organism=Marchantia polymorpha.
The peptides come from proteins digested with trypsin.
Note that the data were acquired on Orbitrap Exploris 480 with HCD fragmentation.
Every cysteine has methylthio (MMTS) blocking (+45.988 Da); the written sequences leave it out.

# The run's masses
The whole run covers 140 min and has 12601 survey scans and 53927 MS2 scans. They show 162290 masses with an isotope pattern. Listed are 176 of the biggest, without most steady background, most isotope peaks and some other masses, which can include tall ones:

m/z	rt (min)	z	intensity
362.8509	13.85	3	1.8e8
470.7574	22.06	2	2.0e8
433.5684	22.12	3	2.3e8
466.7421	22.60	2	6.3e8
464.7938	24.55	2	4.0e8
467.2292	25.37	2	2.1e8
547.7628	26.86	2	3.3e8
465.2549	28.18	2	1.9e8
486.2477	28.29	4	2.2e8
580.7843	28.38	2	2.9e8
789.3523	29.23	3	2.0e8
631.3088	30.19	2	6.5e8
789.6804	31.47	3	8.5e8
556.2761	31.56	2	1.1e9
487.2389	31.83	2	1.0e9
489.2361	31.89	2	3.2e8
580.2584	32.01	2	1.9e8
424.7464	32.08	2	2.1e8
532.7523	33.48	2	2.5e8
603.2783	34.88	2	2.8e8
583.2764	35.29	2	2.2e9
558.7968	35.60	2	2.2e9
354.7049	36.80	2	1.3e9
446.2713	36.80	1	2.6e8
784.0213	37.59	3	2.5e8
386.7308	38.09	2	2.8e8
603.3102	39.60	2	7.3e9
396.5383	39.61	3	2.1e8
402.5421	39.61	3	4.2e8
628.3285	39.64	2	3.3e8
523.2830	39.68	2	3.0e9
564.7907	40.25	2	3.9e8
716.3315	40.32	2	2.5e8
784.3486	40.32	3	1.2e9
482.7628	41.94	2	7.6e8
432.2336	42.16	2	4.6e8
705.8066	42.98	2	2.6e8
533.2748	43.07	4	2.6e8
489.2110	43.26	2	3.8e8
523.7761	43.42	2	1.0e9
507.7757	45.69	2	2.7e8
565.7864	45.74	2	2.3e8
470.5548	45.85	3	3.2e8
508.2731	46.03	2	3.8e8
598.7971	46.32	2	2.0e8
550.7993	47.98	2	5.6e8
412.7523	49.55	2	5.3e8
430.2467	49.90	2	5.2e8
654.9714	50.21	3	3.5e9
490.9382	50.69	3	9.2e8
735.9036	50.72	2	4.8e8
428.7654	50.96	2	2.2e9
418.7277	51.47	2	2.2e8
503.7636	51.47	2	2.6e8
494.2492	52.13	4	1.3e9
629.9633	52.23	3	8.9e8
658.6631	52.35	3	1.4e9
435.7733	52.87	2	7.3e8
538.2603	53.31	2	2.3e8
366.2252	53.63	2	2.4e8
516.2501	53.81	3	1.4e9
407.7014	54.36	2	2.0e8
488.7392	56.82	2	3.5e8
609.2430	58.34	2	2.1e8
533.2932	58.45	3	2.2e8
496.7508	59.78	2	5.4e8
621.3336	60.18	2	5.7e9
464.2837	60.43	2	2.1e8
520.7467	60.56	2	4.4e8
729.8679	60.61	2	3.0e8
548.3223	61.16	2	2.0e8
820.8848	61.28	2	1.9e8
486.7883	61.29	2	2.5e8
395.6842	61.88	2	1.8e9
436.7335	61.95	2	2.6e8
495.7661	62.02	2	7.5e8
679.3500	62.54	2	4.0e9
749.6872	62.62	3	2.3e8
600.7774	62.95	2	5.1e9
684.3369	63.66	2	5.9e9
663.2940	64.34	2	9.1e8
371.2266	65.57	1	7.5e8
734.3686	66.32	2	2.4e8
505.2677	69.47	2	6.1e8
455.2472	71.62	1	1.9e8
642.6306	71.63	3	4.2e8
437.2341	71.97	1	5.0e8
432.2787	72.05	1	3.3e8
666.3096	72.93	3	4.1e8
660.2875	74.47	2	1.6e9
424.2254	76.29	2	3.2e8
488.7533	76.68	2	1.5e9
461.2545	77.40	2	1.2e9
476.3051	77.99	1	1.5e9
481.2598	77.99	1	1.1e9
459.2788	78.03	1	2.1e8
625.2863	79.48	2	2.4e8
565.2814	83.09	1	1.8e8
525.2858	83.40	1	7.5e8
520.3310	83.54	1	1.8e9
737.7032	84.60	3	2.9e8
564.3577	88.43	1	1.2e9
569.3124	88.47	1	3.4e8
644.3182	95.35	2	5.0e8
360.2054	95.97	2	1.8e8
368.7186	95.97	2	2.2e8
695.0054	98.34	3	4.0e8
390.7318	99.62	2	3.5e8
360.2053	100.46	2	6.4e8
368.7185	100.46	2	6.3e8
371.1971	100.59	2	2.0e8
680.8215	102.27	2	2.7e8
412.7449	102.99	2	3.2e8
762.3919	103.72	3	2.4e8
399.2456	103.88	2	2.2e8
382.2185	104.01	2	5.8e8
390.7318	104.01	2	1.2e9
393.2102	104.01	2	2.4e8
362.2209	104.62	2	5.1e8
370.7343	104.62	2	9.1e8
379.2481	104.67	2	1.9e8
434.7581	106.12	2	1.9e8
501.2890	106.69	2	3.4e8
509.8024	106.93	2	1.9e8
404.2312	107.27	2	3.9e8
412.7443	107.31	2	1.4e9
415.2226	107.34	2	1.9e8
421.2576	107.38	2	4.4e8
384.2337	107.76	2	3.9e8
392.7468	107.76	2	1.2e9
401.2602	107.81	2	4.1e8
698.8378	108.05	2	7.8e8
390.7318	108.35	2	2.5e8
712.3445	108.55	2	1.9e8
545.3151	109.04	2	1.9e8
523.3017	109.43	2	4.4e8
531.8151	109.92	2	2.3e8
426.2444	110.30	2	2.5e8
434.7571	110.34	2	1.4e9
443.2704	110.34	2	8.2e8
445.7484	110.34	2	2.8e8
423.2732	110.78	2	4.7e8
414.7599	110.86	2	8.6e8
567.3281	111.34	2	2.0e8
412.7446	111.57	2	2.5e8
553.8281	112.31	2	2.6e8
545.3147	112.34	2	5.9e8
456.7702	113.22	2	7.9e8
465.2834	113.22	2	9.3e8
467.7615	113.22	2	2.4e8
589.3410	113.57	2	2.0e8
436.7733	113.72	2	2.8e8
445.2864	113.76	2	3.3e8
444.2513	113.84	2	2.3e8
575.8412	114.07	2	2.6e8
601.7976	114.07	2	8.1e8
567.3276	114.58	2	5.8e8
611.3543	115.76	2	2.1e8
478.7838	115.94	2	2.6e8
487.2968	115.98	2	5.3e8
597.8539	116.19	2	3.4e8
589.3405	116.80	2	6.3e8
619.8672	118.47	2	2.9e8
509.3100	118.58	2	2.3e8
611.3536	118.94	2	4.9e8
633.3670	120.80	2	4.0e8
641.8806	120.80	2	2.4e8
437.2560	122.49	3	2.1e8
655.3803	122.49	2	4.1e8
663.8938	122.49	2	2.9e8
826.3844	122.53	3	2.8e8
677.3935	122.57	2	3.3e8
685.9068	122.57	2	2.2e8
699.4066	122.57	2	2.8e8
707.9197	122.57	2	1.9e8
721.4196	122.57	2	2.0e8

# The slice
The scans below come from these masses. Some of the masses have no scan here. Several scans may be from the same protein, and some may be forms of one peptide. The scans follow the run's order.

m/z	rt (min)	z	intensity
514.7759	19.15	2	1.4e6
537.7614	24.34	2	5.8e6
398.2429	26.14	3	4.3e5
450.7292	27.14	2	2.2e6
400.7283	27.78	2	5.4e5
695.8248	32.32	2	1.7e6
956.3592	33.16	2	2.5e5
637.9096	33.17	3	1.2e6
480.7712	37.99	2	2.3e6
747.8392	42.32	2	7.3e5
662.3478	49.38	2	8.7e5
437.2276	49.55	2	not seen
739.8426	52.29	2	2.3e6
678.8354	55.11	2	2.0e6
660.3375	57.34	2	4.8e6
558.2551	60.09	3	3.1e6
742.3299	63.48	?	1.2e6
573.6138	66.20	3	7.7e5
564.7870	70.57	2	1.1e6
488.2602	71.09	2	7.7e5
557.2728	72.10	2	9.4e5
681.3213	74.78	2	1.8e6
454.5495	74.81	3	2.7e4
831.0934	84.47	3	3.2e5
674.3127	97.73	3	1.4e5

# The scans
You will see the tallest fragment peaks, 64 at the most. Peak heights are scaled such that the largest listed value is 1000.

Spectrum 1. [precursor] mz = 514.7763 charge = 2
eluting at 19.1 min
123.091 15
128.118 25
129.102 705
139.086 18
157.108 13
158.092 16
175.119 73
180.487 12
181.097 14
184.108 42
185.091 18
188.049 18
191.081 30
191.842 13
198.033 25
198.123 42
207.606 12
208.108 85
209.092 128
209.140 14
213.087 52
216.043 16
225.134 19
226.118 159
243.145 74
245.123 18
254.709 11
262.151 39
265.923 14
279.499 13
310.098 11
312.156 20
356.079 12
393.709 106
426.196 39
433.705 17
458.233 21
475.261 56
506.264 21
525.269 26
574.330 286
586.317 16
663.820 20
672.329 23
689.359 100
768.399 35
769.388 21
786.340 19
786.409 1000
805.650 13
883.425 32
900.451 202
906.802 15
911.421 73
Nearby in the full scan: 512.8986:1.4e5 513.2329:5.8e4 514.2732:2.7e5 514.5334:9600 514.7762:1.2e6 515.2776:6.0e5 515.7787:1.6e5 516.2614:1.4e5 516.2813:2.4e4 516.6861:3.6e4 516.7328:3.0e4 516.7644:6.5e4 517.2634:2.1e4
Matches:
* KNPDVNVSR | 0.99
From: Uncharacterized protein (AXG93_3218s1090, A0A176WH35)
Explained peaks: 157.108 (y1-H2O) | 158.092 (y1-NH3) | 175.119 (y1) | 185.091 (internal PD-CO) | 213.087 (internal PD) | 225.134 (b2-H2O) | 226.118 (b2-NH3) | 243.145 (b2) | 245.123 (y2-NH3) | 262.151 (y2) | 312.156 (internal PDV) | 393.709 (y7^2+) | 426.196 (internal NPDV) | 458.233 (y4-NH3) | 475.261 (y4) | 506.264 (parent-NH3^2+) | 525.269 (internal PDVNV) | 574.330 (y5) | 672.329 (y6-NH3) | 689.359 (y6) | 768.399 (y7-H2O) | 769.388 (y7-NH3) | 786.409 (y7) | 883.425 (y8-NH3) | 900.451 (y8)

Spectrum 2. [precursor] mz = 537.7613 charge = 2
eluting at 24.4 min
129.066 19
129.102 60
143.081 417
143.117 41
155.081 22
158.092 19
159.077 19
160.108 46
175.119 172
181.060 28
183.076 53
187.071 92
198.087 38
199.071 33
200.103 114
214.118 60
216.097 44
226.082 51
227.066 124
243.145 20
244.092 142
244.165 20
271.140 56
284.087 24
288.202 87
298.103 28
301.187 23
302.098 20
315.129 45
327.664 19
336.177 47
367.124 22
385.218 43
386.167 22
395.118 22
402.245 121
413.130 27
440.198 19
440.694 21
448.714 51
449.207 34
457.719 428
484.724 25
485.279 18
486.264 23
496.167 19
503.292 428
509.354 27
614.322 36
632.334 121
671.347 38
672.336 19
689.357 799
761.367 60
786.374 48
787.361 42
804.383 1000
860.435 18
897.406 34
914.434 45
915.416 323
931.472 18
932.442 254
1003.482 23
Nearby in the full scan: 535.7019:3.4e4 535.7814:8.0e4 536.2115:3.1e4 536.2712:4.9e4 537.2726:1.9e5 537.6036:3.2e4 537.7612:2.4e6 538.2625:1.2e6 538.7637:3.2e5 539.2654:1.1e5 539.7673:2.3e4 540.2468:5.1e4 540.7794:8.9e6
Matches:
* AAQDGETNLR | 0.99
From: Uncharacterized protein (AXG93_3218s1090, A0A176WH35)
Explained peaks: 143.081 (b2) | 158.092 (y1-NH3) | 159.077 (internal GE-CO) | 175.119 (y1) | 187.071 (internal GE) | 198.087 (internal TN-H2O) | 200.103 (internal AQ) | 216.097 (internal TN) | 243.145 (a3) | 244.092 (internal QD) | 271.140 (b3) | 284.087 (internal DGE-H2O) | 288.202 (y2) | 302.098 (internal DGE) | 315.129 (internal AQD) | 336.177 (y6-H2O^2+) | 385.218 (y3-NH3) | 386.167 (b4) | 402.245 (y3) | 457.719 (y8-H2O^2+) | 485.279 (y4-H2O) | 486.264 (y4-NH3) | 503.292 (y4) | 614.322 (y5-H2O) | 632.334 (y5) | 671.347 (y6-H2O) | 672.336 (y6-NH3) | 689.357 (y6) | 786.374 (y7-H2O) | 787.361 (y7-NH3) | 804.383 (y7) | 914.434 (y8-H2O) | 915.416 (y8-NH3) | 932.442 (y8) | 1003.482 (y9)

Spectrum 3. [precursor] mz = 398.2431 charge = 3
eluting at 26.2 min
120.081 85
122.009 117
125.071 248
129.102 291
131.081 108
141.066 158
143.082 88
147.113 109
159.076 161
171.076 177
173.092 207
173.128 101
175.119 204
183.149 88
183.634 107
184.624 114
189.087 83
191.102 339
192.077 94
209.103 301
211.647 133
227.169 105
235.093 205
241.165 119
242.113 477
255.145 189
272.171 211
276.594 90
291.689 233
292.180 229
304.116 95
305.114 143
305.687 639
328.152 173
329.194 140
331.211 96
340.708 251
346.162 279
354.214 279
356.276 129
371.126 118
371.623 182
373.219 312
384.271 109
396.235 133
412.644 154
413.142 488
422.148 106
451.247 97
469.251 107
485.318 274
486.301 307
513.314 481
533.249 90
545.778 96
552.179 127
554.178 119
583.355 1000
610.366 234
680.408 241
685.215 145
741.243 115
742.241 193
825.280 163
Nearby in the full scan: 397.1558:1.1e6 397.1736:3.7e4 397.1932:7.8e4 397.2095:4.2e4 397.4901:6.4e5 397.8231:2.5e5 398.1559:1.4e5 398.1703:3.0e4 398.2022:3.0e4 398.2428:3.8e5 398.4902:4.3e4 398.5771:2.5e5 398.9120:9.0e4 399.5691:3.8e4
Matches:
* RKVEPPITPR | 0.99
From: Uncharacterized protein (AXG93_3218s1090, A0A176WH35)
Explained peaks: 175.119 (y1) | 183.634 (b3-H2O^2+) | 255.145 (y2-NH3) | 272.171 (y2) | 292.180 (y5^2+) | 305.687 (b5^2+) | 340.708 (y6^2+) | 354.214 (b6^2+) | 356.276 (a3) | 373.219 (y3) | 384.271 (b3) | 485.318 (a4) | 486.301 (y4) | 513.314 (b4) | 583.355 (y5) | 610.366 (b5) | 680.408 (y6)

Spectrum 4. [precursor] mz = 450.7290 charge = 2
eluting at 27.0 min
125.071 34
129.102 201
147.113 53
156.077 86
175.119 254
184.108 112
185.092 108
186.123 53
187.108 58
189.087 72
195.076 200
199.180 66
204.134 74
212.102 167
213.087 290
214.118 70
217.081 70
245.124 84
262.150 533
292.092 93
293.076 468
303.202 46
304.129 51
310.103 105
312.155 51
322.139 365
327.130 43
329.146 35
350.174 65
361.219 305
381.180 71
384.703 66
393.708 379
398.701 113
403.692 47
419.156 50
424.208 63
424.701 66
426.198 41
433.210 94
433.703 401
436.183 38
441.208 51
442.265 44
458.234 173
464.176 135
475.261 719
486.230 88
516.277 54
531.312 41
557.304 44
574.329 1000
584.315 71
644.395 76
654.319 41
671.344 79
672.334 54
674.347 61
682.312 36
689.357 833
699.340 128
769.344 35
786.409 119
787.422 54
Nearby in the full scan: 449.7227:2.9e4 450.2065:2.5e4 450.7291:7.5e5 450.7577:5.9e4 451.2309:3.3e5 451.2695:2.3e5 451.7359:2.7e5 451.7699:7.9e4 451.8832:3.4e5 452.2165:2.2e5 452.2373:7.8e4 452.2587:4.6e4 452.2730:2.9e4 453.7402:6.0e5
Compared with scan 1, this peptide measures about 128.09 Da lighter. The peaks in common include that scan's y1, y2, y4, y5, y6, y7 and y7^2+.
Matches:
* NPDVNVSR | 0.99
From: Uncharacterized protein (AXG93_3218s1090, A0A176WH35)
Explained peaks: 175.119 (y1) | 184.108 (a2) | 185.092 (internal PD-CO) | 186.123 (internal VN-CO) | 187.108 (internal VS) | 195.076 (b2-NH3) | 212.102 (b2) | 213.087 (internal PD) | 214.118 (internal VN) | 245.124 (y2-NH3) | 262.150 (y2) | 310.103 (b3-NH3) | 312.155 (internal PDV) | 327.130 (b3) | 329.146 (internal DVN) | 361.219 (y3) | 384.703 (y7-H2O^2+) | 393.708 (y7^2+) | 426.198 (b4) | 458.234 (y4-NH3) | 475.261 (y4) | 557.304 (y5-NH3) | 574.329 (y5) | 671.344 (y6-H2O) | 672.334 (y6-NH3) | 689.357 (y6) | 786.409 (y7)

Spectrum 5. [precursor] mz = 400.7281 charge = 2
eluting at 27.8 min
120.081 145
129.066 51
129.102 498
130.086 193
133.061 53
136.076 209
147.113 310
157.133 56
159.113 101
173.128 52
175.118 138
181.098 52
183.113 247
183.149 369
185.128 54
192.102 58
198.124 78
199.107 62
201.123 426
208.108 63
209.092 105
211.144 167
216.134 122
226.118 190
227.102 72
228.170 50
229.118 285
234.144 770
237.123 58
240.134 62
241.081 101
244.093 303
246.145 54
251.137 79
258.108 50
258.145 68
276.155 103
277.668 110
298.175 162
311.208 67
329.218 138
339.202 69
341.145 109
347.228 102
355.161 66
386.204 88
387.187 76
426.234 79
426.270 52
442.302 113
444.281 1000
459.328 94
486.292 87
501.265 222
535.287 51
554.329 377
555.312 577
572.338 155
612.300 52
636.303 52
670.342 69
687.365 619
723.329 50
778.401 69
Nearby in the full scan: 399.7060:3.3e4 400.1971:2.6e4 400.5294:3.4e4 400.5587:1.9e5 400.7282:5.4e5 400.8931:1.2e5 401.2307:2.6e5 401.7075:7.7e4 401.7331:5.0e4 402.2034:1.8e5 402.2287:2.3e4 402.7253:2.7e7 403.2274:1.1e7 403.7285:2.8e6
Matches:
* LDQPISK | 0.99
From: Uncharacterized protein (AXG93_3218s1090, A0A176WH35)
Explained peaks: 129.102 (y1-H2O) | 130.086 (y1-NH3) | 147.113 (y1) | 183.149 (internal PI-CO) | 198.124 (internal QP-CO) | 201.123 (a2) | 211.144 (internal PI) | 216.134 (y2-H2O) | 226.118 (internal QP) | 229.118 (b2) | 234.144 (y2) | 244.093 (internal DQ) | 277.668 (y5-H2O^2+) | 298.175 (internal PIS) | 329.218 (y3-H2O) | 339.202 (internal QPI) | 341.145 (internal DQP) | 347.228 (y3) | 426.234 (internal QPIS) | 426.270 (y4-H2O) | 444.281 (y4) | 554.329 (y5-H2O) | 555.312 (y5-NH3) | 572.338 (y5) | 670.342 (y6-NH3) | 687.365 (y6)

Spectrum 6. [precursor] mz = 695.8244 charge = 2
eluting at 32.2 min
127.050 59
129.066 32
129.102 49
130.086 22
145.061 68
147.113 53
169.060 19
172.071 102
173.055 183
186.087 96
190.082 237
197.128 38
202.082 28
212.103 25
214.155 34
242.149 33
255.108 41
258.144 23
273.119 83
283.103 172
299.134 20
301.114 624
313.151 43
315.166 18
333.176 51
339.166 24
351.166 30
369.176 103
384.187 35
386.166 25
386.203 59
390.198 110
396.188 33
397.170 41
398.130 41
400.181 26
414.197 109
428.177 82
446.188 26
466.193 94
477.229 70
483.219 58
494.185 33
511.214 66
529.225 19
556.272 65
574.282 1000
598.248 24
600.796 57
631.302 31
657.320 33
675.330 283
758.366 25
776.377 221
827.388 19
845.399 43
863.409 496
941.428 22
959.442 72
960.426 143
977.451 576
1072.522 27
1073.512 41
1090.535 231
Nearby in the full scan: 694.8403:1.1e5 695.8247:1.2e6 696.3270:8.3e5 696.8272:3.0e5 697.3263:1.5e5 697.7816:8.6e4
Matches:
* N(deam)GQLNSTTPSGGEK | 0.98
From: Uncharacterized protein (AXG93_3218s1090, A0A176WH35)
Explained peaks: 129.102 (y1-H2O) | 130.086 (y1-NH3) | 145.061 (a2) | 147.113 (y1) | 173.055 (b2) | 186.087 (internal GQ) | 202.082 (internal NS) | 214.155 (internal QL-CO) | 242.149 (internal QL) | 258.144 (y2-H2O) | 273.119 (a3) | 283.103 (b3-H2O) | 299.134 (internal PSGG) | 301.114 (b3) | 315.166 (y3-H2O) | 333.176 (y3) | 386.203 (a4) | 390.198 (y4) | 396.188 (b4-H2O) | 397.170 (b4-NH3) | 414.197 (b4) | 428.177 (internal PSGGE) | 477.229 (y5) | 511.214 (b5-NH3) | 556.272 (y6-H2O) | 574.282 (y6) | 598.248 (b6-NH3) | 600.796 (y12-H2O^2+) | 657.320 (y7-H2O) | 675.330 (y7) | 758.366 (y8-H2O) | 776.377 (y8) | 845.399 (y9-H2O) | 863.409 (y9) | 959.442 (y10-H2O) | 960.426 (y10-NH3) | 977.451 (y10) | 1072.522 (y11-H2O) | 1073.512 (y11-NH3) | 1090.535 (y11)

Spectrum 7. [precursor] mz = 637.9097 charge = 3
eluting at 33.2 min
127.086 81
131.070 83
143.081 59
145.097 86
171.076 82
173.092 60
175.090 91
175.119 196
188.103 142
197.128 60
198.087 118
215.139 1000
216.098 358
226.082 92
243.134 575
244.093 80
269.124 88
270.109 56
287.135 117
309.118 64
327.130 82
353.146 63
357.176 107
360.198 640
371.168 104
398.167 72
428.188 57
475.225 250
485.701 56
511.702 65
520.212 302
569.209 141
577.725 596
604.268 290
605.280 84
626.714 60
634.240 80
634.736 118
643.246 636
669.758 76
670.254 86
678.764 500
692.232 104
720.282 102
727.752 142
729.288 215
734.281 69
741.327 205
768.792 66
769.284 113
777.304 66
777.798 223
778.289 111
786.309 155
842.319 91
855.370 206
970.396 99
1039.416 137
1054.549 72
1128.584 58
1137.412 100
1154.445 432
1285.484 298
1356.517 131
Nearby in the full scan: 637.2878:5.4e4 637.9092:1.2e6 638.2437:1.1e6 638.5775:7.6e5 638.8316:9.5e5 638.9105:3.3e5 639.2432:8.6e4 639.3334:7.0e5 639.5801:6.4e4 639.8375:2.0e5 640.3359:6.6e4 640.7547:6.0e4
Matches:
* LENTAMDS(ph)DNHEDGQR | 0.99
From: Uncharacterized protein (AXG93_3218s1090, A0A176WH35)
Explained peaks: 145.097 (internal TA-CO) | 173.092 (internal TA) | 175.119 (y1) | 188.103 (internal NT-CO) | 198.087 (internal NT-H2O) | 215.139 (a2) | 216.098 (internal NT) | 226.082 (internal EN-H2O) | 243.134 (b2) | 244.093 (internal EN) | 269.124 (internal NTA-H2O) | 287.135 (internal NTA) | 357.176 (b3) | 360.198 (y3) | 371.168 (y6^2+) | 428.188 (y7^2+) | 475.225 (y4) | 485.701 (y8^2+) | 520.212 (y9-H3PO4^2+) | 577.725 (y10-H3PO4^2+) | 604.268 (y5) | 626.714 (y10^2+) | 643.246 (y11-H3PO4^2+) | 678.764 (y12-H3PO4^2+) | 692.232 (y11^2+) | 727.752 (y12^2+) | 729.288 (y13-H3PO4^2+) | 741.327 (y6) | 786.309 (y14-H3PO4^2+) | 855.370 (y7) | 970.396 (y8) | 1039.416 (y9-H3PO4) | 1154.445 (y10-H3PO4) | 1285.484 (y11-H3PO4) | 1356.517 (y12-H3PO4)

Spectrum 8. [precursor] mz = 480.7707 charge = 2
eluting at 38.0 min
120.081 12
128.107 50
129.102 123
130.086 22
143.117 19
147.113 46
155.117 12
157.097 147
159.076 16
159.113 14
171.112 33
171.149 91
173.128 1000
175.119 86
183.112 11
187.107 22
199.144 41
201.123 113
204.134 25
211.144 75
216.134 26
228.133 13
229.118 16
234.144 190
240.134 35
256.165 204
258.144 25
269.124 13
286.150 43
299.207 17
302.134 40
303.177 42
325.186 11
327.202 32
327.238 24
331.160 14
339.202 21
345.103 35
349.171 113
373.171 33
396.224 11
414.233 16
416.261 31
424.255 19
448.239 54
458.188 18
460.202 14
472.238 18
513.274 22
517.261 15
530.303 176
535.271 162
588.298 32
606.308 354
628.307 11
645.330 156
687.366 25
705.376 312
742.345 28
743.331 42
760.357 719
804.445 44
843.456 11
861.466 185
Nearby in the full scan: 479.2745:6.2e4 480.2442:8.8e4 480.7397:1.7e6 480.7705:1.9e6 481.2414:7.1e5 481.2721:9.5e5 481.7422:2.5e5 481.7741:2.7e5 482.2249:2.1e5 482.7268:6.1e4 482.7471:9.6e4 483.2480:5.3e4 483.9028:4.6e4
Matches:
* VGVVASVDSK | 0.99
From: Uncharacterized protein (AXG93_3218s1090, A0A176WH35)
Explained peaks: 129.102 (a2) | 130.086 (y1-NH3) | 147.113 (y1) | 157.097 (b2) | 216.134 (y2-H2O) | 234.144 (y2) | 240.134 (internal VAS-H2O) | 256.165 (b3) | 258.144 (internal VAS) | 302.134 (internal SVD) | 327.202 (internal GVVA) | 331.160 (y3-H2O) | 349.171 (y3) | 373.171 (internal ASVD) | 448.239 (y4) | 517.261 (y5-H2O) | 535.271 (y5) | 588.298 (y6-H2O) | 606.308 (y6) | 687.366 (y7-H2O) | 705.376 (y7) | 804.445 (y8) | 843.456 (y9-H2O) | 861.466 (y9)

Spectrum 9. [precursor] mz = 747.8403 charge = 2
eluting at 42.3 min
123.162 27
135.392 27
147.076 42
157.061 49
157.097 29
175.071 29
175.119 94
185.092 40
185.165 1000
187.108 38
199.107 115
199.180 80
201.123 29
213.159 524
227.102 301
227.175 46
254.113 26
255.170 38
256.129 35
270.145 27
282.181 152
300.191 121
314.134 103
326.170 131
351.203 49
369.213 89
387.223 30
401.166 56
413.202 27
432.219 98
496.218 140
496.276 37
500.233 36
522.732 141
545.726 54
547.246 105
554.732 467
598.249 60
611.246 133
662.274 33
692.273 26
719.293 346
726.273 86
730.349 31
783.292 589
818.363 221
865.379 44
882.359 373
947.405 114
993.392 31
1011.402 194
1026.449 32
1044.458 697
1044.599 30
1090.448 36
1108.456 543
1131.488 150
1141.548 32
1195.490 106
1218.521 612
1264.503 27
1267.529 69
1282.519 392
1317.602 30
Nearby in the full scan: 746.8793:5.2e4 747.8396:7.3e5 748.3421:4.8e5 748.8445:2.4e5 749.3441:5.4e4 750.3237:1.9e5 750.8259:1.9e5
Matches:
* LVSSPEVGDDSSM(ox)R | 0.99
From: Uncharacterized protein (AXG93_3218s1090, A0A176WH35)
Explained peaks: 147.076 (internal SS-CO) | 157.061 (internal SS-H2O) | 157.097 (internal VG) | 175.071 (internal SS) | 175.119 (y1) | 185.092 (internal SP) | 185.165 (a2) | 187.108 (internal VS) | 199.107 (internal PE-CO) | 213.159 (b2) | 227.102 (internal PE) | 282.181 (b3-H2O) | 300.191 (b3) | 314.134 (internal SPE) | 326.170 (internal PEV) | 369.213 (b4-H2O) | 387.223 (b4) | 401.166 (internal SSPE) | 413.202 (internal SPEV) | 432.219 (y4-CH4SO) | 496.218 (y4) | 522.732 (y10-CH4SO^2+) | 545.726 (y10-H2O^2+) | 547.246 (y5-CH4SO) | 554.732 (y10^2+) | 598.249 (y11^2+) | 611.246 (y5) | 662.274 (y6-CH4SO) | 719.293 (y7-CH4SO) | 726.273 (y6) | 783.292 (y7) | 818.363 (y8-CH4SO) | 882.359 (y8) | 947.405 (y9-CH4SO) | 993.392 (y9-H2O) | 1011.402 (y9) | 1044.458 (y10-CH4SO) | 1090.448 (y10-H2O) | 1108.456 (y10) | 1131.488 (y11-CH4SO) | 1195.490 (y11) | 1218.521 (y12-CH4SO) | 1264.503 (y12-H2O) | 1282.519 (y12)

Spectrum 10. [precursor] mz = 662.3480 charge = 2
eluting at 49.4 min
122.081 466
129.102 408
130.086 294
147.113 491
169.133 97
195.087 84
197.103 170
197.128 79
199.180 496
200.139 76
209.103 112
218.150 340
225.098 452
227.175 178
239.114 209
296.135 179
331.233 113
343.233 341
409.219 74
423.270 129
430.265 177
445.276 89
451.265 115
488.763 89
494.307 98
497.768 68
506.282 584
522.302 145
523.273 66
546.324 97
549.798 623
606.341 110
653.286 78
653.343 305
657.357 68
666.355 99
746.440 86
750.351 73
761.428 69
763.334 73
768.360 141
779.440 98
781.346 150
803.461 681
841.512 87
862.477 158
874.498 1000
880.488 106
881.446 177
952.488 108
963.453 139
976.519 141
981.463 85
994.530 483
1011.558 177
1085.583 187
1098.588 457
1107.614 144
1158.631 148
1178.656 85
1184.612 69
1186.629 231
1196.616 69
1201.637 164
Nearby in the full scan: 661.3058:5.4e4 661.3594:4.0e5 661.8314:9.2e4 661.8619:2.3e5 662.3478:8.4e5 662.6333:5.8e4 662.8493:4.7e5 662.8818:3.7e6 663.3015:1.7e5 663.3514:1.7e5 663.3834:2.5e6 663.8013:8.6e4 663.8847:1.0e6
Matches:
* HTEDGLQLSPVK | 0.99
From: Uncharacterized protein (AXG93_3218s1090, A0A176WH35)
Explained peaks: 129.102 (y1-H2O) | 130.086 (y1-NH3) | 147.113 (y1) | 239.114 (b2) | 343.233 (y3) | 430.265 (y4) | 653.286 (b6) | 653.343 (parent-H2O^2+) | 763.334 (b7-H2O) | 781.346 (b7) | 841.512 (y8) | 963.453 (b9-H2O) | 981.463 (b9) | 1085.583 (y10) | 1186.629 (y11)
Probably co-isolated: LISHAGSLTNLAK (2+, m/z 662.88): 218.150 (y2) | 227.175 (b2) | 331.233 (y3) | 445.276 (y4) | 451.265 (b4) | 522.302 (b5) | 546.324 (y5) | 666.355 (b7) | 746.440 (y7) | 779.440 (b8) | 803.461 (y8) | 874.498 (y9) | 880.488 (b9) | 994.530 (b10) | 1011.558 (y10) | 1098.588 (y11) | 1107.614 (b11) | 1178.656 (b12)

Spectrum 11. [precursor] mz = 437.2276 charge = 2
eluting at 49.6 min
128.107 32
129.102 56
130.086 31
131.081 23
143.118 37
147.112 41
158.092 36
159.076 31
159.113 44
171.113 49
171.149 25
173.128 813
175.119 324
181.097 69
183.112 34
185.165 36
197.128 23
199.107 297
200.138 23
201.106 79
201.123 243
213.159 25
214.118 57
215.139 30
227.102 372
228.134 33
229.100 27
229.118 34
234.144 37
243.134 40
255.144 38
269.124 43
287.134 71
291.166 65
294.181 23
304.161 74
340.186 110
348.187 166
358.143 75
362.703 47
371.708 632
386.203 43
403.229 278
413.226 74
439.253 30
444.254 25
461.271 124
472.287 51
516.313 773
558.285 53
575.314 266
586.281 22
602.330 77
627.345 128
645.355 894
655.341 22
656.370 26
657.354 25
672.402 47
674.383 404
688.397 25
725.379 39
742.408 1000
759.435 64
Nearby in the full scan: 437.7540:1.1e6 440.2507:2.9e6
Matches:
* MPEIVER | 0.99
From: Uncharacterized protein (AXG93_3218s1090, A0A176WH35)
Explained peaks: 158.092 (y1-NH3) | 175.119 (y1) | 185.165 (internal IV-CO) | 199.107 (internal PE-CO) | 201.106 (a2) | 201.123 (internal VE-CO) | 213.159 (internal IV) | 215.139 (internal EI-CO) | 227.102 (internal PE) | 229.100 (b2) | 229.118 (internal VE) | 243.134 (internal EI) | 287.134 (y2-NH3) | 304.161 (y2) | 340.186 (internal PEI) | 358.143 (b3) | 362.703 (y6-H2O^2+) | 371.708 (y6^2+) | 386.203 (y3-NH3) | 403.229 (y3) | 439.253 (internal PEIV) | 516.313 (y4) | 627.345 (y5-H2O) | 645.355 (y5) | 725.379 (y6-NH3) | 742.408 (y6)

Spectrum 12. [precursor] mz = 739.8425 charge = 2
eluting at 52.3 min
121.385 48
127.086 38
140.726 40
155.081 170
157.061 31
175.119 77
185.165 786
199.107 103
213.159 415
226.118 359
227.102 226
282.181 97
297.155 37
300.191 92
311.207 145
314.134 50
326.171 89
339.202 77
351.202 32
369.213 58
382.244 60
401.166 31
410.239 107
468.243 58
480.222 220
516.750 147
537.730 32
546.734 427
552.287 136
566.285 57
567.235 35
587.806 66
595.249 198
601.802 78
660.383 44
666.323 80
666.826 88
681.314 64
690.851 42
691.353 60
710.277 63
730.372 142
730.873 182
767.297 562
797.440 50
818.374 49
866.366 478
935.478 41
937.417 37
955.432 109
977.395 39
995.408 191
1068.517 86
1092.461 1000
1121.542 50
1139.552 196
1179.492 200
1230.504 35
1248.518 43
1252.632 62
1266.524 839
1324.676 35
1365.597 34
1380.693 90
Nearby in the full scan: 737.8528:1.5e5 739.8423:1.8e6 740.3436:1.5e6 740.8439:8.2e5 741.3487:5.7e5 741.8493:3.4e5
Compared with scan 9, the neutral mass is about 16.00 Da lighter. Shared peaks include scan 9's b2, b3 and y1. Moved by the same mass: scan 9's y4 to 480.222, y5 to 595.249, y6 to 710.277, y7 to 767.297, y8 to 866.366.
Matches:
* LVSSPEVGDDSSMR | 0.99
From: Uncharacterized protein (AXG93_3218s1090, A0A176WH35)
Explained peaks: 175.119 (y1) | 185.165 (a2) | 199.107 (internal PE-CO) | 213.159 (b2) | 227.102 (internal PE) | 282.181 (b3-H2O) | 300.191 (b3) | 314.134 (internal SPE) | 326.171 (internal PEV) | 369.213 (b4-H2O) | 401.166 (internal SSPE) | 480.222 (y4) | 537.730 (y10-H2O^2+) | 546.734 (y10^2+) | 595.249 (y5) | 710.277 (y6) | 767.297 (y7) | 866.366 (y8) | 977.395 (y9-H2O) | 995.408 (y9) | 1092.461 (y10) | 1179.492 (y11) | 1248.518 (y12-H2O) | 1266.524 (y12) | 1365.597 (y13)

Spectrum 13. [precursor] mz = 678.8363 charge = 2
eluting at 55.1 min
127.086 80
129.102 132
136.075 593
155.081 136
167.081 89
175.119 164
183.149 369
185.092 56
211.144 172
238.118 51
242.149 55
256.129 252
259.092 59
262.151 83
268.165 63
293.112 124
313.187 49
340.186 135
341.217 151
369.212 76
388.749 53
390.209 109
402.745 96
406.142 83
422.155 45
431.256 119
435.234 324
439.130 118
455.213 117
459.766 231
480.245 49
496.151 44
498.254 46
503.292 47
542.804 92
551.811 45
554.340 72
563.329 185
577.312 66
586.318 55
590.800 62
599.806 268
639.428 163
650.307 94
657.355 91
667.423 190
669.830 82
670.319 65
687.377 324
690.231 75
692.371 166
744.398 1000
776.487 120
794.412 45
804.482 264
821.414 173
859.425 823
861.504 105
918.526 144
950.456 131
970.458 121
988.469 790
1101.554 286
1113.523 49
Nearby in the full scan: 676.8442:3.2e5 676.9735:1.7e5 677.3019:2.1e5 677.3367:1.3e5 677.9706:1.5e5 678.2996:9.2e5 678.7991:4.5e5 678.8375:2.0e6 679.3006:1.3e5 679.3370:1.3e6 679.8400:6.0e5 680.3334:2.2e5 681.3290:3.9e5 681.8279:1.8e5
Matches:
* TGPLEDGPSIQSR | 0.90
From: Uncharacterized protein (AXG93_3218s1090, A0A176WH35)
Explained peaks: 127.086 (internal GP-CO) | 155.081 (internal GP) | 167.081 (internal PS-H2O) | 175.119 (y1) | 183.149 (internal PL-CO) | 185.092 (internal PS) | 211.144 (internal PL) | 238.118 (b3-H2O) | 242.149 (internal IQ) | 256.129 (b3) | 262.151 (y2) | 268.165 (internal GPL) | 340.186 (internal PLE) | 341.217 (a4) | 369.212 (b4) | 390.209 (y3) | 455.213 (internal PLED) | 480.245 (b5-H2O) | 498.254 (b5) | 503.292 (y4) | 590.800 (y11-H2O^2+) | 599.806 (y11^2+) | 669.830 (parent-H2O^2+) | 687.377 (y6) | 744.398 (y7) | 859.425 (y8) | 970.458 (y9-H2O) | 988.469 (y9) | 1101.554 (y10)

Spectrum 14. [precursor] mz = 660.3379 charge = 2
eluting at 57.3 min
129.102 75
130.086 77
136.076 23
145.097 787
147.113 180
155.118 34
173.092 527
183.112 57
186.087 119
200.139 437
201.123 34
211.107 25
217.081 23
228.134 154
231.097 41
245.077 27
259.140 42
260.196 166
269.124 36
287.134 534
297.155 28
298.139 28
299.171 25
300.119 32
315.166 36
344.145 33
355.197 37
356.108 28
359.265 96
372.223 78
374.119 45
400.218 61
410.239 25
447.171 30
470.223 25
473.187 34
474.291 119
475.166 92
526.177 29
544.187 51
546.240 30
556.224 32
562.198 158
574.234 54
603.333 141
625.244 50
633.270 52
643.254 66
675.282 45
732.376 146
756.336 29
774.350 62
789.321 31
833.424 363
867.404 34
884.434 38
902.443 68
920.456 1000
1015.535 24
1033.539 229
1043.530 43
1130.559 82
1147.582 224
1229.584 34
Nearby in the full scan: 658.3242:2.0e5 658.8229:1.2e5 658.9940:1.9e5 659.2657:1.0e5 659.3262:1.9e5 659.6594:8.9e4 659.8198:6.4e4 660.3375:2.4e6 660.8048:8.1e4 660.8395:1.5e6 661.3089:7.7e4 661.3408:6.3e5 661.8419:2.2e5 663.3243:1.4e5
Matches:
* TANLSTEEDVIK | 0.99
From: Uncharacterized protein (AXG93_3218s1090, A0A176WH35)
Explained peaks: 129.102 (y1-H2O) | 130.086 (y1-NH3) | 145.097 (a2) | 147.113 (y1) | 173.092 (b2) | 183.112 (internal LS-H2O) | 186.087 (internal AN) | 200.139 (internal NL-CO) | 201.123 (internal LS) | 217.081 (internal ED-CO) | 228.134 (internal NL) | 231.097 (internal TE) | 245.077 (internal ED) | 259.140 (a3) | 260.196 (y2) | 269.124 (b3-H2O) | 287.134 (b3) | 297.155 (internal NLS-H2O) | 299.171 (internal ANL) | 315.166 (internal NLS) | 344.145 (internal EDV) | 356.108 (internal EED-H2O) | 359.265 (y3) | 372.223 (a4) | 374.119 (internal EED) | 400.218 (b4) | 447.171 (internal STEE) | 470.223 (b5-NH3) | 473.187 (internal EEDV) | 474.291 (y4) | 475.166 (internal TEED) | 603.333 (y5) | 732.376 (y6) | 833.424 (y7) | 902.443 (y8-H2O) | 920.456 (y8) | 1015.535 (y9-H2O) | 1033.539 (y9) | 1130.559 (y10-NH3) | 1147.582 (y10)

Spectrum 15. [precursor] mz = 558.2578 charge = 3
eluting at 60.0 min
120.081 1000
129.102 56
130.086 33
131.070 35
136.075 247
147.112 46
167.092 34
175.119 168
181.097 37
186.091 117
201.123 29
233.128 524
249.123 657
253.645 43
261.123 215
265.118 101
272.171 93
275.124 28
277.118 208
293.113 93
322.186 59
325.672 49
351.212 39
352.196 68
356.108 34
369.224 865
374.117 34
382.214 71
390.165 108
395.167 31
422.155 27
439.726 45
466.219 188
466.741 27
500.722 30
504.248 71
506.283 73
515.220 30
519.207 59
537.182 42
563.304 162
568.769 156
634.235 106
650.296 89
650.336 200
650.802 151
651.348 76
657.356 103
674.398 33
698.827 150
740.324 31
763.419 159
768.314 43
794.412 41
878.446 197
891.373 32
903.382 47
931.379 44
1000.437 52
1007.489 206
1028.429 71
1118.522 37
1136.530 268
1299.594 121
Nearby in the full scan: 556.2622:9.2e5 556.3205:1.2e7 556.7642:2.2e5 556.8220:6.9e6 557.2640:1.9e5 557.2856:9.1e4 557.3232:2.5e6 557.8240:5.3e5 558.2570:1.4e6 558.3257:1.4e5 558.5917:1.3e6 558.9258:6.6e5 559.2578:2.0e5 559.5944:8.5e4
Matches:
* FEPYEEDLSGHPPR | 0.99
From: Uncharacterized protein (AXG93_3218s1090, A0A176WH35)
Explained peaks: 120.081 (imm. F) | 136.075 (imm. Y) | 175.119 (y1) | 201.123 (internal LS) | 233.128 (internal PY-CO) | 249.123 (a2) | 253.645 (y4^2+) | 261.123 (internal PY) | 265.118 (internal YE-CO) | 272.171 (y2) | 277.118 (b2) | 293.113 (internal YE) | 325.672 (y6^2+) | 351.212 (y3-H2O) | 352.196 (y3-NH3) | 356.108 (internal EED-H2O) | 369.224 (y3) | 374.117 (internal EED) | 382.214 (y7^2+) | 390.165 (internal EPY) | 422.155 (internal YEE) | 439.726 (y8^2+) | 466.219 (y12^3+) | 504.248 (y9^2+) | 506.283 (y4) | 519.207 (internal EPYE) | 537.182 (internal YEED) | 563.304 (y5) | 568.769 (y10^2+) | 634.235 (internal PYEED) | 650.296 (y11^2+) | 650.336 (y6) | 698.827 (y12^2+) | 763.419 (y7) | 878.446 (y8) | 1007.489 (y9) | 1118.522 (y10-H2O) | 1136.530 (y10) | 1299.594 (y11)

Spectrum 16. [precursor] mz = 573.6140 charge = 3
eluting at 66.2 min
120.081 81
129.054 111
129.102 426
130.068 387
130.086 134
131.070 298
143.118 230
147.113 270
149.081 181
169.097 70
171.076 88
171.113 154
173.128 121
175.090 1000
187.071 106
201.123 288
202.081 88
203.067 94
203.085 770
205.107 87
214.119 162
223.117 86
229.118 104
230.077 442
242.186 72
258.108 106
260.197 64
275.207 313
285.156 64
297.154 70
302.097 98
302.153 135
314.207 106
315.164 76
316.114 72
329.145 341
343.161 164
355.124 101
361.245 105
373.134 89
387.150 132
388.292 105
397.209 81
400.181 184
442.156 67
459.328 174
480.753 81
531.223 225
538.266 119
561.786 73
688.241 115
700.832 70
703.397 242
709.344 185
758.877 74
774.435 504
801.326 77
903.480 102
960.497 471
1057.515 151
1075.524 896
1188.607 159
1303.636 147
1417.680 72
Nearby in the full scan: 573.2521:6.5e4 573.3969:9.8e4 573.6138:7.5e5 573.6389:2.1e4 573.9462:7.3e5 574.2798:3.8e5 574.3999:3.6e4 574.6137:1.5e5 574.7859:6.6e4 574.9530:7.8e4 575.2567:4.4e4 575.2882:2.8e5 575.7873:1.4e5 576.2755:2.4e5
Matches:
* MAVNDIDGEAEDAIKK | 0.99
From: Uncharacterized protein (AXG93_3218s1090, A0A176WH35)
Explained peaks: 129.102 (y1-H2O) | 130.086 (y1-NH3) | 143.118 (internal AV-CO) | 147.113 (y1) | 171.113 (internal AV) | 175.090 (a2) | 187.071 (internal GE) | 201.123 (internal DI-CO) | 202.081 (internal ND-CO) | 203.085 (b2) | 214.119 (internal VN) | 229.118 (internal DI) | 230.077 (internal ND) | 242.186 (internal IK) | 258.108 (internal GEA) | 275.207 (y2) | 285.156 (internal AVN) | 302.097 (internal DGE) | 302.153 (b3) | 316.114 (internal AED) | 329.145 (internal VND) | 343.161 (internal NDI) | 373.134 (internal DGEA) | 387.150 (internal GEAE) | 388.292 (y3) | 400.181 (internal AVND) | 459.328 (y4) | 480.753 (y9^2+) | 531.223 (b5) | 538.266 (y10^2+) | 700.832 (y13-NH3^2+) | 703.397 (y6) | 709.344 (y13^2+) | 758.877 (y14^2+) | 774.435 (y7) | 903.480 (y8) | 960.497 (y9) | 1057.515 (y10-H2O) | 1075.524 (y10) | 1188.607 (y11) | 1303.636 (y12) | 1417.680 (y13)

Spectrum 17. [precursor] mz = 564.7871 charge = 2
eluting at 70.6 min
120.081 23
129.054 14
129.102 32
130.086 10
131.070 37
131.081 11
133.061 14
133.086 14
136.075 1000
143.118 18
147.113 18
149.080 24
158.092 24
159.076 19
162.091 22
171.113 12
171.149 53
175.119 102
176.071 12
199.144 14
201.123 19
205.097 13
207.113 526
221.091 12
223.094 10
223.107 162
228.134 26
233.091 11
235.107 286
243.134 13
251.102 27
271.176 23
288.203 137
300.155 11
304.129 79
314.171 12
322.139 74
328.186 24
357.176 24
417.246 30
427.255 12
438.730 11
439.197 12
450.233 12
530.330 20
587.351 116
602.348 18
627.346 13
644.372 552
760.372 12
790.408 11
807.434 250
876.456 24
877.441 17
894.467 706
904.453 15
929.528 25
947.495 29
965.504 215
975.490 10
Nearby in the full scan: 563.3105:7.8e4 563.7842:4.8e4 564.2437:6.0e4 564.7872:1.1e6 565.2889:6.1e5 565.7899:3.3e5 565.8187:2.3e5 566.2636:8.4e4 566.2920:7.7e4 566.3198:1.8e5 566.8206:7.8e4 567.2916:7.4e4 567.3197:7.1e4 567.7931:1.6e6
Matches:
* YASYGGLELR | 0.99
From: Uncharacterized protein (AXG93_3218s1090, A0A176WH35)
Explained peaks: 131.081 (internal AS-CO) | 136.075 (imm. Y) | 143.118 (internal GL-CO) | 158.092 (y1-NH3) | 159.076 (internal AS) | 171.113 (internal GL) | 175.119 (y1) | 207.113 (a2) | 221.091 (internal YG) | 223.107 (internal SY-CO) | 228.134 (internal GGL) | 233.091 (internal SY-H2O) | 235.107 (b2) | 243.134 (internal LE) | 251.102 (internal SY) | 271.176 (y2-NH3) | 288.203 (y2) | 300.155 (internal GLE) | 304.129 (b3-H2O) | 322.139 (b3) | 357.176 (internal GGLE) | 417.246 (y3) | 438.730 (y8-H2O^2+) | 530.330 (y4) | 587.351 (y5) | 627.346 (y6-NH3) | 644.372 (y6) | 790.408 (y7-NH3) | 807.434 (y7) | 876.456 (y8-H2O) | 877.441 (y8-NH3) | 894.467 (y8) | 947.495 (y9-H2O) | 965.504 (y9)

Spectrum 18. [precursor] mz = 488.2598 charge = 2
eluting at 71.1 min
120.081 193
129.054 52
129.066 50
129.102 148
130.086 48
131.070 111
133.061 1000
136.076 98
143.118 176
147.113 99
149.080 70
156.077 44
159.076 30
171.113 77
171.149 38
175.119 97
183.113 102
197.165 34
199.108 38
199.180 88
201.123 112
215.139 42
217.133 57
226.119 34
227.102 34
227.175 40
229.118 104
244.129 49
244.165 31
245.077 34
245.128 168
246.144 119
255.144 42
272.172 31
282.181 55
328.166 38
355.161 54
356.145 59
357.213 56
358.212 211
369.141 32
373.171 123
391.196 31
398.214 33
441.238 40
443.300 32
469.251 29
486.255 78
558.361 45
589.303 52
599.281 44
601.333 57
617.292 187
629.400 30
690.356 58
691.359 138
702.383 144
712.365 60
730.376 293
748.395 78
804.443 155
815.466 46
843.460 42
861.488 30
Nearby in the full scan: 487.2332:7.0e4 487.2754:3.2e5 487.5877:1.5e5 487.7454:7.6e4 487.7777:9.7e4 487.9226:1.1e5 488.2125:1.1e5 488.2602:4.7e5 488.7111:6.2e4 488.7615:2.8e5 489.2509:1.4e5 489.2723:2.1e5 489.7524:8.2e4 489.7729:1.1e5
Matches:
* KDEPFLIN | 0.98
From: Uncharacterized protein (AXG93_3218s1090, A0A176WH35)
Explained peaks: 120.081 (imm. F) | 133.061 (y1) | 199.180 (internal LI-CO) | 217.133 (internal PF-CO) | 226.119 (b2-H2O) | 227.102 (b2-NH3) | 227.175 (internal LI) | 229.118 (y2-NH3) | 244.129 (b2) | 245.077 (internal DE) | 245.128 (internal PF) | 246.144 (y2) | 355.161 (b3-H2O) | 356.145 (b3-NH3) | 358.212 (internal PFL) | 373.171 (b3) | 599.281 (b5-H2O) | 617.292 (b5) | 702.383 (a6) | 712.365 (b6-H2O) | 730.376 (b6) | 815.466 (a7) | 843.460 (b7)

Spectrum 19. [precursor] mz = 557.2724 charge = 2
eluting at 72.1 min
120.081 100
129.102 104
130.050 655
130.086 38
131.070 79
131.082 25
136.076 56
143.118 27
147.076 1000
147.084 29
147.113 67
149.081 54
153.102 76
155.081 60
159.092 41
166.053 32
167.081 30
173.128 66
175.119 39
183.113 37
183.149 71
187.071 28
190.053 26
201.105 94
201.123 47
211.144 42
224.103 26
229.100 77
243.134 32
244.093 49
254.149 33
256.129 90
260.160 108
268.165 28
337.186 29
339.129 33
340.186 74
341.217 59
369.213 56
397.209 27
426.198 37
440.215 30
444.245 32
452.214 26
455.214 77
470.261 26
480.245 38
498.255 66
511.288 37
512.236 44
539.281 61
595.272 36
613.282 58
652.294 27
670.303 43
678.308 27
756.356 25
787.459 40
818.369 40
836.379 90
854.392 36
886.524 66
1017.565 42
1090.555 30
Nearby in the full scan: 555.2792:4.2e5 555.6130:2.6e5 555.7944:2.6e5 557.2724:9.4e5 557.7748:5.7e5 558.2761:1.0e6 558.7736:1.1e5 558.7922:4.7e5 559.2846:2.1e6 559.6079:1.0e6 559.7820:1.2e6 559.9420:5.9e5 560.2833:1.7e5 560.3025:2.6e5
Against scan 13, the neutral mass is about 243.13 Da lighter. Recurring here: that scan's b3, b4 and b5. Shifted by that mass: that scan's y3 to 147.076 (y1 here), y4 to 260.160 (y2 here), y6 to 444.245 (y4 here).
Matches:
* TGPLEDGPSIQ | 0.99
From: Uncharacterized protein (AXG93_3218s1090, A0A176WH35)
Explained peaks: 130.050 (y1-NH3) | 131.082 (a2) | 147.076 (y1) | 155.081 (internal GP) | 173.128 (internal SI-CO) | 183.113 (internal SI-H2O) | 183.149 (internal PL-CO) | 201.123 (internal SI) | 211.144 (internal PL) | 243.134 (y2-NH3) | 256.129 (b3) | 260.160 (y2) | 268.165 (internal GPL) | 340.186 (internal PLE) | 341.217 (a4) | 369.213 (b4) | 397.209 (internal GPLE) | 444.245 (y4) | 455.214 (internal PLED) | 470.261 (a5) | 480.245 (b5-H2O) | 498.255 (b5) | 512.236 (internal PLEDG) | 595.272 (b6-H2O) | 613.282 (b6) | 652.294 (b7-H2O) | 670.303 (b7) | 836.379 (b9-H2O) | 854.392 (b9)

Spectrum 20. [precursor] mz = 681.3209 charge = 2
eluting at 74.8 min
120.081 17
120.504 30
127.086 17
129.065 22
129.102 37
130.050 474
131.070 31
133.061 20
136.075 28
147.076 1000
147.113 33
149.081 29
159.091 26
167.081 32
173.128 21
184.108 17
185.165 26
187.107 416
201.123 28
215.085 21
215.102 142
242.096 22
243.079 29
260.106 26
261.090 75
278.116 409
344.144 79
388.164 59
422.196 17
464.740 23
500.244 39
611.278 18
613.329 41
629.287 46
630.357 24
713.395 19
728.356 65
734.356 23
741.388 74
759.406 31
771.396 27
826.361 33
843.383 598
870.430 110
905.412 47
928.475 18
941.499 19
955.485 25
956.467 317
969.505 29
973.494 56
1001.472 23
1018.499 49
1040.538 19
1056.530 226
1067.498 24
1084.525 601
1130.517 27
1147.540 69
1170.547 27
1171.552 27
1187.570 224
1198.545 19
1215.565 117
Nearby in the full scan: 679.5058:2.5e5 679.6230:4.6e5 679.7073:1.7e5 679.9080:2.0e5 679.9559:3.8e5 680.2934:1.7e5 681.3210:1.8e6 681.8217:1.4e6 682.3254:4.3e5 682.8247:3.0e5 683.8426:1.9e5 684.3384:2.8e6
Matches:
* DVEIRDDIQMQ | 0.99
From: Uncharacterized protein (AXG93_3218s1090, A0A176WH35)
Explained peaks: 129.065 (y1-H2O) | 130.050 (y1-NH3) | 147.076 (y1) | 187.107 (a2) | 215.102 (b2) | 260.106 (y2-H2O) | 261.090 (y2-NH3) | 278.116 (y2) | 344.144 (b3) | 388.164 (y3-H2O) | 422.196 (b7^2+) | 500.244 (internal IRDD) | 613.329 (b5) | 728.356 (b6) | 826.361 (b7-NH3) | 843.383 (b7) | 905.412 (y7) | 928.475 (a8) | 956.467 (b8) | 1001.472 (y8-NH3) | 1018.499 (y8) | 1056.530 (a9) | 1067.498 (b9-NH3) | 1084.525 (b9) | 1130.517 (y9-NH3) | 1147.540 (y9) | 1187.570 (a10) | 1198.545 (b10-NH3) | 1215.565 (b10)

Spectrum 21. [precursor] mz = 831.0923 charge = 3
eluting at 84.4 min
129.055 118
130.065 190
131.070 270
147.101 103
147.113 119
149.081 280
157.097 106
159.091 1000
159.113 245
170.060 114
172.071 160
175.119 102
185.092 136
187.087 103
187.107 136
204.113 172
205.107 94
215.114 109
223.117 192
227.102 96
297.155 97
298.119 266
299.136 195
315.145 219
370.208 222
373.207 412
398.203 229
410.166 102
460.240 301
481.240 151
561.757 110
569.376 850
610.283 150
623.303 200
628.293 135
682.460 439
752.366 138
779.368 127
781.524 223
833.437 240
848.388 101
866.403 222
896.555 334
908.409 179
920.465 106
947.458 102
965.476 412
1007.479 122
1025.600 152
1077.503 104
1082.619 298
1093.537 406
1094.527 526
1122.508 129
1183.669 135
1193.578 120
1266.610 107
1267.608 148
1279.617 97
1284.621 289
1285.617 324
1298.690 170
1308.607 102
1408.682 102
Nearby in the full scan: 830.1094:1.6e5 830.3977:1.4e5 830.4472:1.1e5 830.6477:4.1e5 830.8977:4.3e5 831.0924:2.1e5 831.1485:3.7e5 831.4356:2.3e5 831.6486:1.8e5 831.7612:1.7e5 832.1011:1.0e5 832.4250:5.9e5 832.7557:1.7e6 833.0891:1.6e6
Matches:
* SVPSHEQTVEVDTGEDVLPVVVR | 0.99
From: Uncharacterized protein (AXG93_3218s1090, A0A176WH35)
Explained peaks: 159.113 (a2) | 175.119 (y1) | 187.107 (b2) | 569.376 (y5) | 682.460 (y6) | 781.524 (y7) | 848.388 (b8-H2O) | 866.403 (b8) | 896.555 (y8) | 947.458 (b9-H2O) | 965.476 (b9) | 1025.600 (y9) | 1082.619 (y10) | 1183.669 (y11) | 1193.578 (b11) | 1298.690 (y12) | 1308.607 (b12)

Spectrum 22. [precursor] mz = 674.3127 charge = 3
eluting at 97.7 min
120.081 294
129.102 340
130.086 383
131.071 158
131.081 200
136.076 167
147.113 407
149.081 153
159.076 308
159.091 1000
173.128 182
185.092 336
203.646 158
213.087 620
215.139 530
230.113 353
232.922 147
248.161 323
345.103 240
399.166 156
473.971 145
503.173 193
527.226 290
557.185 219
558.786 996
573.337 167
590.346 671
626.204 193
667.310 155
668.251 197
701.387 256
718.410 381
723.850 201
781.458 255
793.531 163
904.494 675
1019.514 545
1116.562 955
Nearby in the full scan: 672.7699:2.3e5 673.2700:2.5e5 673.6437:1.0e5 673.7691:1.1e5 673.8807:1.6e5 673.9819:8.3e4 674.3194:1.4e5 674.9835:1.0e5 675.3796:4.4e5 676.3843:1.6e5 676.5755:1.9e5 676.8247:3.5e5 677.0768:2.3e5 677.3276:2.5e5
Matches:
* GTDNDAMSLPDWQTQLTK | 0.99
From: Uncharacterized protein (AXG93_3218s1090, A0A176WH35)
Explained peaks: 129.102 (y1-H2O) | 130.086 (y1-NH3) | 131.081 (a2) | 147.113 (y1) | 159.076 (b2) | 159.091 (imm. W) | 185.092 (internal PD-CO) | 213.087 (internal PD) | 215.139 (internal LT) | 230.113 (internal QT) | 248.161 (y2) | 345.103 (internal DND) | 399.166 (internal PDW) | 503.173 (b5) | 527.226 (internal PDWQ) | 557.185 (b6-NH3) | 558.786 (y9^2+) | 590.346 (y5) | 701.387 (y6-NH3) | 718.410 (y6) | 904.494 (y7) | 1019.514 (y8) | 1116.562 (y9)

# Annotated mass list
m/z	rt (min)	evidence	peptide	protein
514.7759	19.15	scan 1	KNPDVNVSR	Uncharacterized protein (A0A176WH35)
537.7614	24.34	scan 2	AAQDGETNLR	Uncharacterized protein (A0A176WH35)
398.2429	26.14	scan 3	RKVEPPITPR	Uncharacterized protein (A0A176WH35)
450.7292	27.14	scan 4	NPDVNVSR	Uncharacterized protein (A0A176WH35)
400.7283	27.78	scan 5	LDQPISK	Uncharacterized protein (A0A176WH35)
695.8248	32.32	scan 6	N(deam)GQLNSTTPSGGEK	Uncharacterized protein (A0A176WH35)
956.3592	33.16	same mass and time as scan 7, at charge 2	LENTAMDS(ph)DNHEDGQR	Uncharacterized protein (A0A176WH35)
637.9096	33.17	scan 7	LENTAMDS(ph)DNHEDGQR	Uncharacterized protein (A0A176WH35)
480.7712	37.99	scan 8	VGVVASVDSK	Uncharacterized protein (A0A176WH35)
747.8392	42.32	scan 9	LVSSPEVGDDSSM(ox)R	Uncharacterized protein (A0A176WH35)
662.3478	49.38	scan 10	HTEDGLQLSPVK	Uncharacterized protein (A0A176WH35)
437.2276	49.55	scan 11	MPEIVER	Uncharacterized protein (A0A176WH35)
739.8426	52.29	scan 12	LVSSPEVGDDSSMR	Uncharacterized protein (A0A176WH35)
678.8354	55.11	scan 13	TGPLEDGPSIQSR	Uncharacterized protein (A0A176WH35)
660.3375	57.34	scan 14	TANLSTEEDVIK	Uncharacterized protein (A0A176WH35)
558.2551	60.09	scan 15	FEPYEEDLSGHPPR	Uncharacterized protein (A0A176WH35)
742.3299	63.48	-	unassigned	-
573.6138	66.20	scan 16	MAVNDIDGEAEDAIKK	Uncharacterized protein (A0A176WH35)
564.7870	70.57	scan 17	YASYGGLELR	Uncharacterized protein (A0A176WH35)
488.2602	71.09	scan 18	KDEPFLIN	Uncharacterized protein (A0A176WH35)
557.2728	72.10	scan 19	TGPLEDGPSIQ	Uncharacterized protein (A0A176WH35)
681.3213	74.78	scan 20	DVEIRDDIQMQ	Uncharacterized protein (A0A176WH35)
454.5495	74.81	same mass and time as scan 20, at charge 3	DVEIRDDIQMQ	Uncharacterized protein (A0A176WH35)
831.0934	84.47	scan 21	SVPSHEQTVEVDTGEDVLPVVVR	Uncharacterized protein (A0A176WH35)
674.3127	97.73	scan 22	GTDNDAMSLPDWQTQLTK	Uncharacterized protein (A0A176WH35)

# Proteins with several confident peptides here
- Scans 1, 2, 3, 4, 5, 6, 7, 8, 9, 10, 11, 12, 13, 14, 15, 16, 17, 18, 19, 20, 21 and 22: 21 peptides of Uncharacterized protein (AXG93_3218s1090, A0A176WH35). These scans cover residues 91-100, 109-116, 120-129, 294-304, 308-323, 327-347, 390-419, 424-433, 485-519, 525-538, 547-553, 635-644, 724-743 and 771-802 of its 858 residues.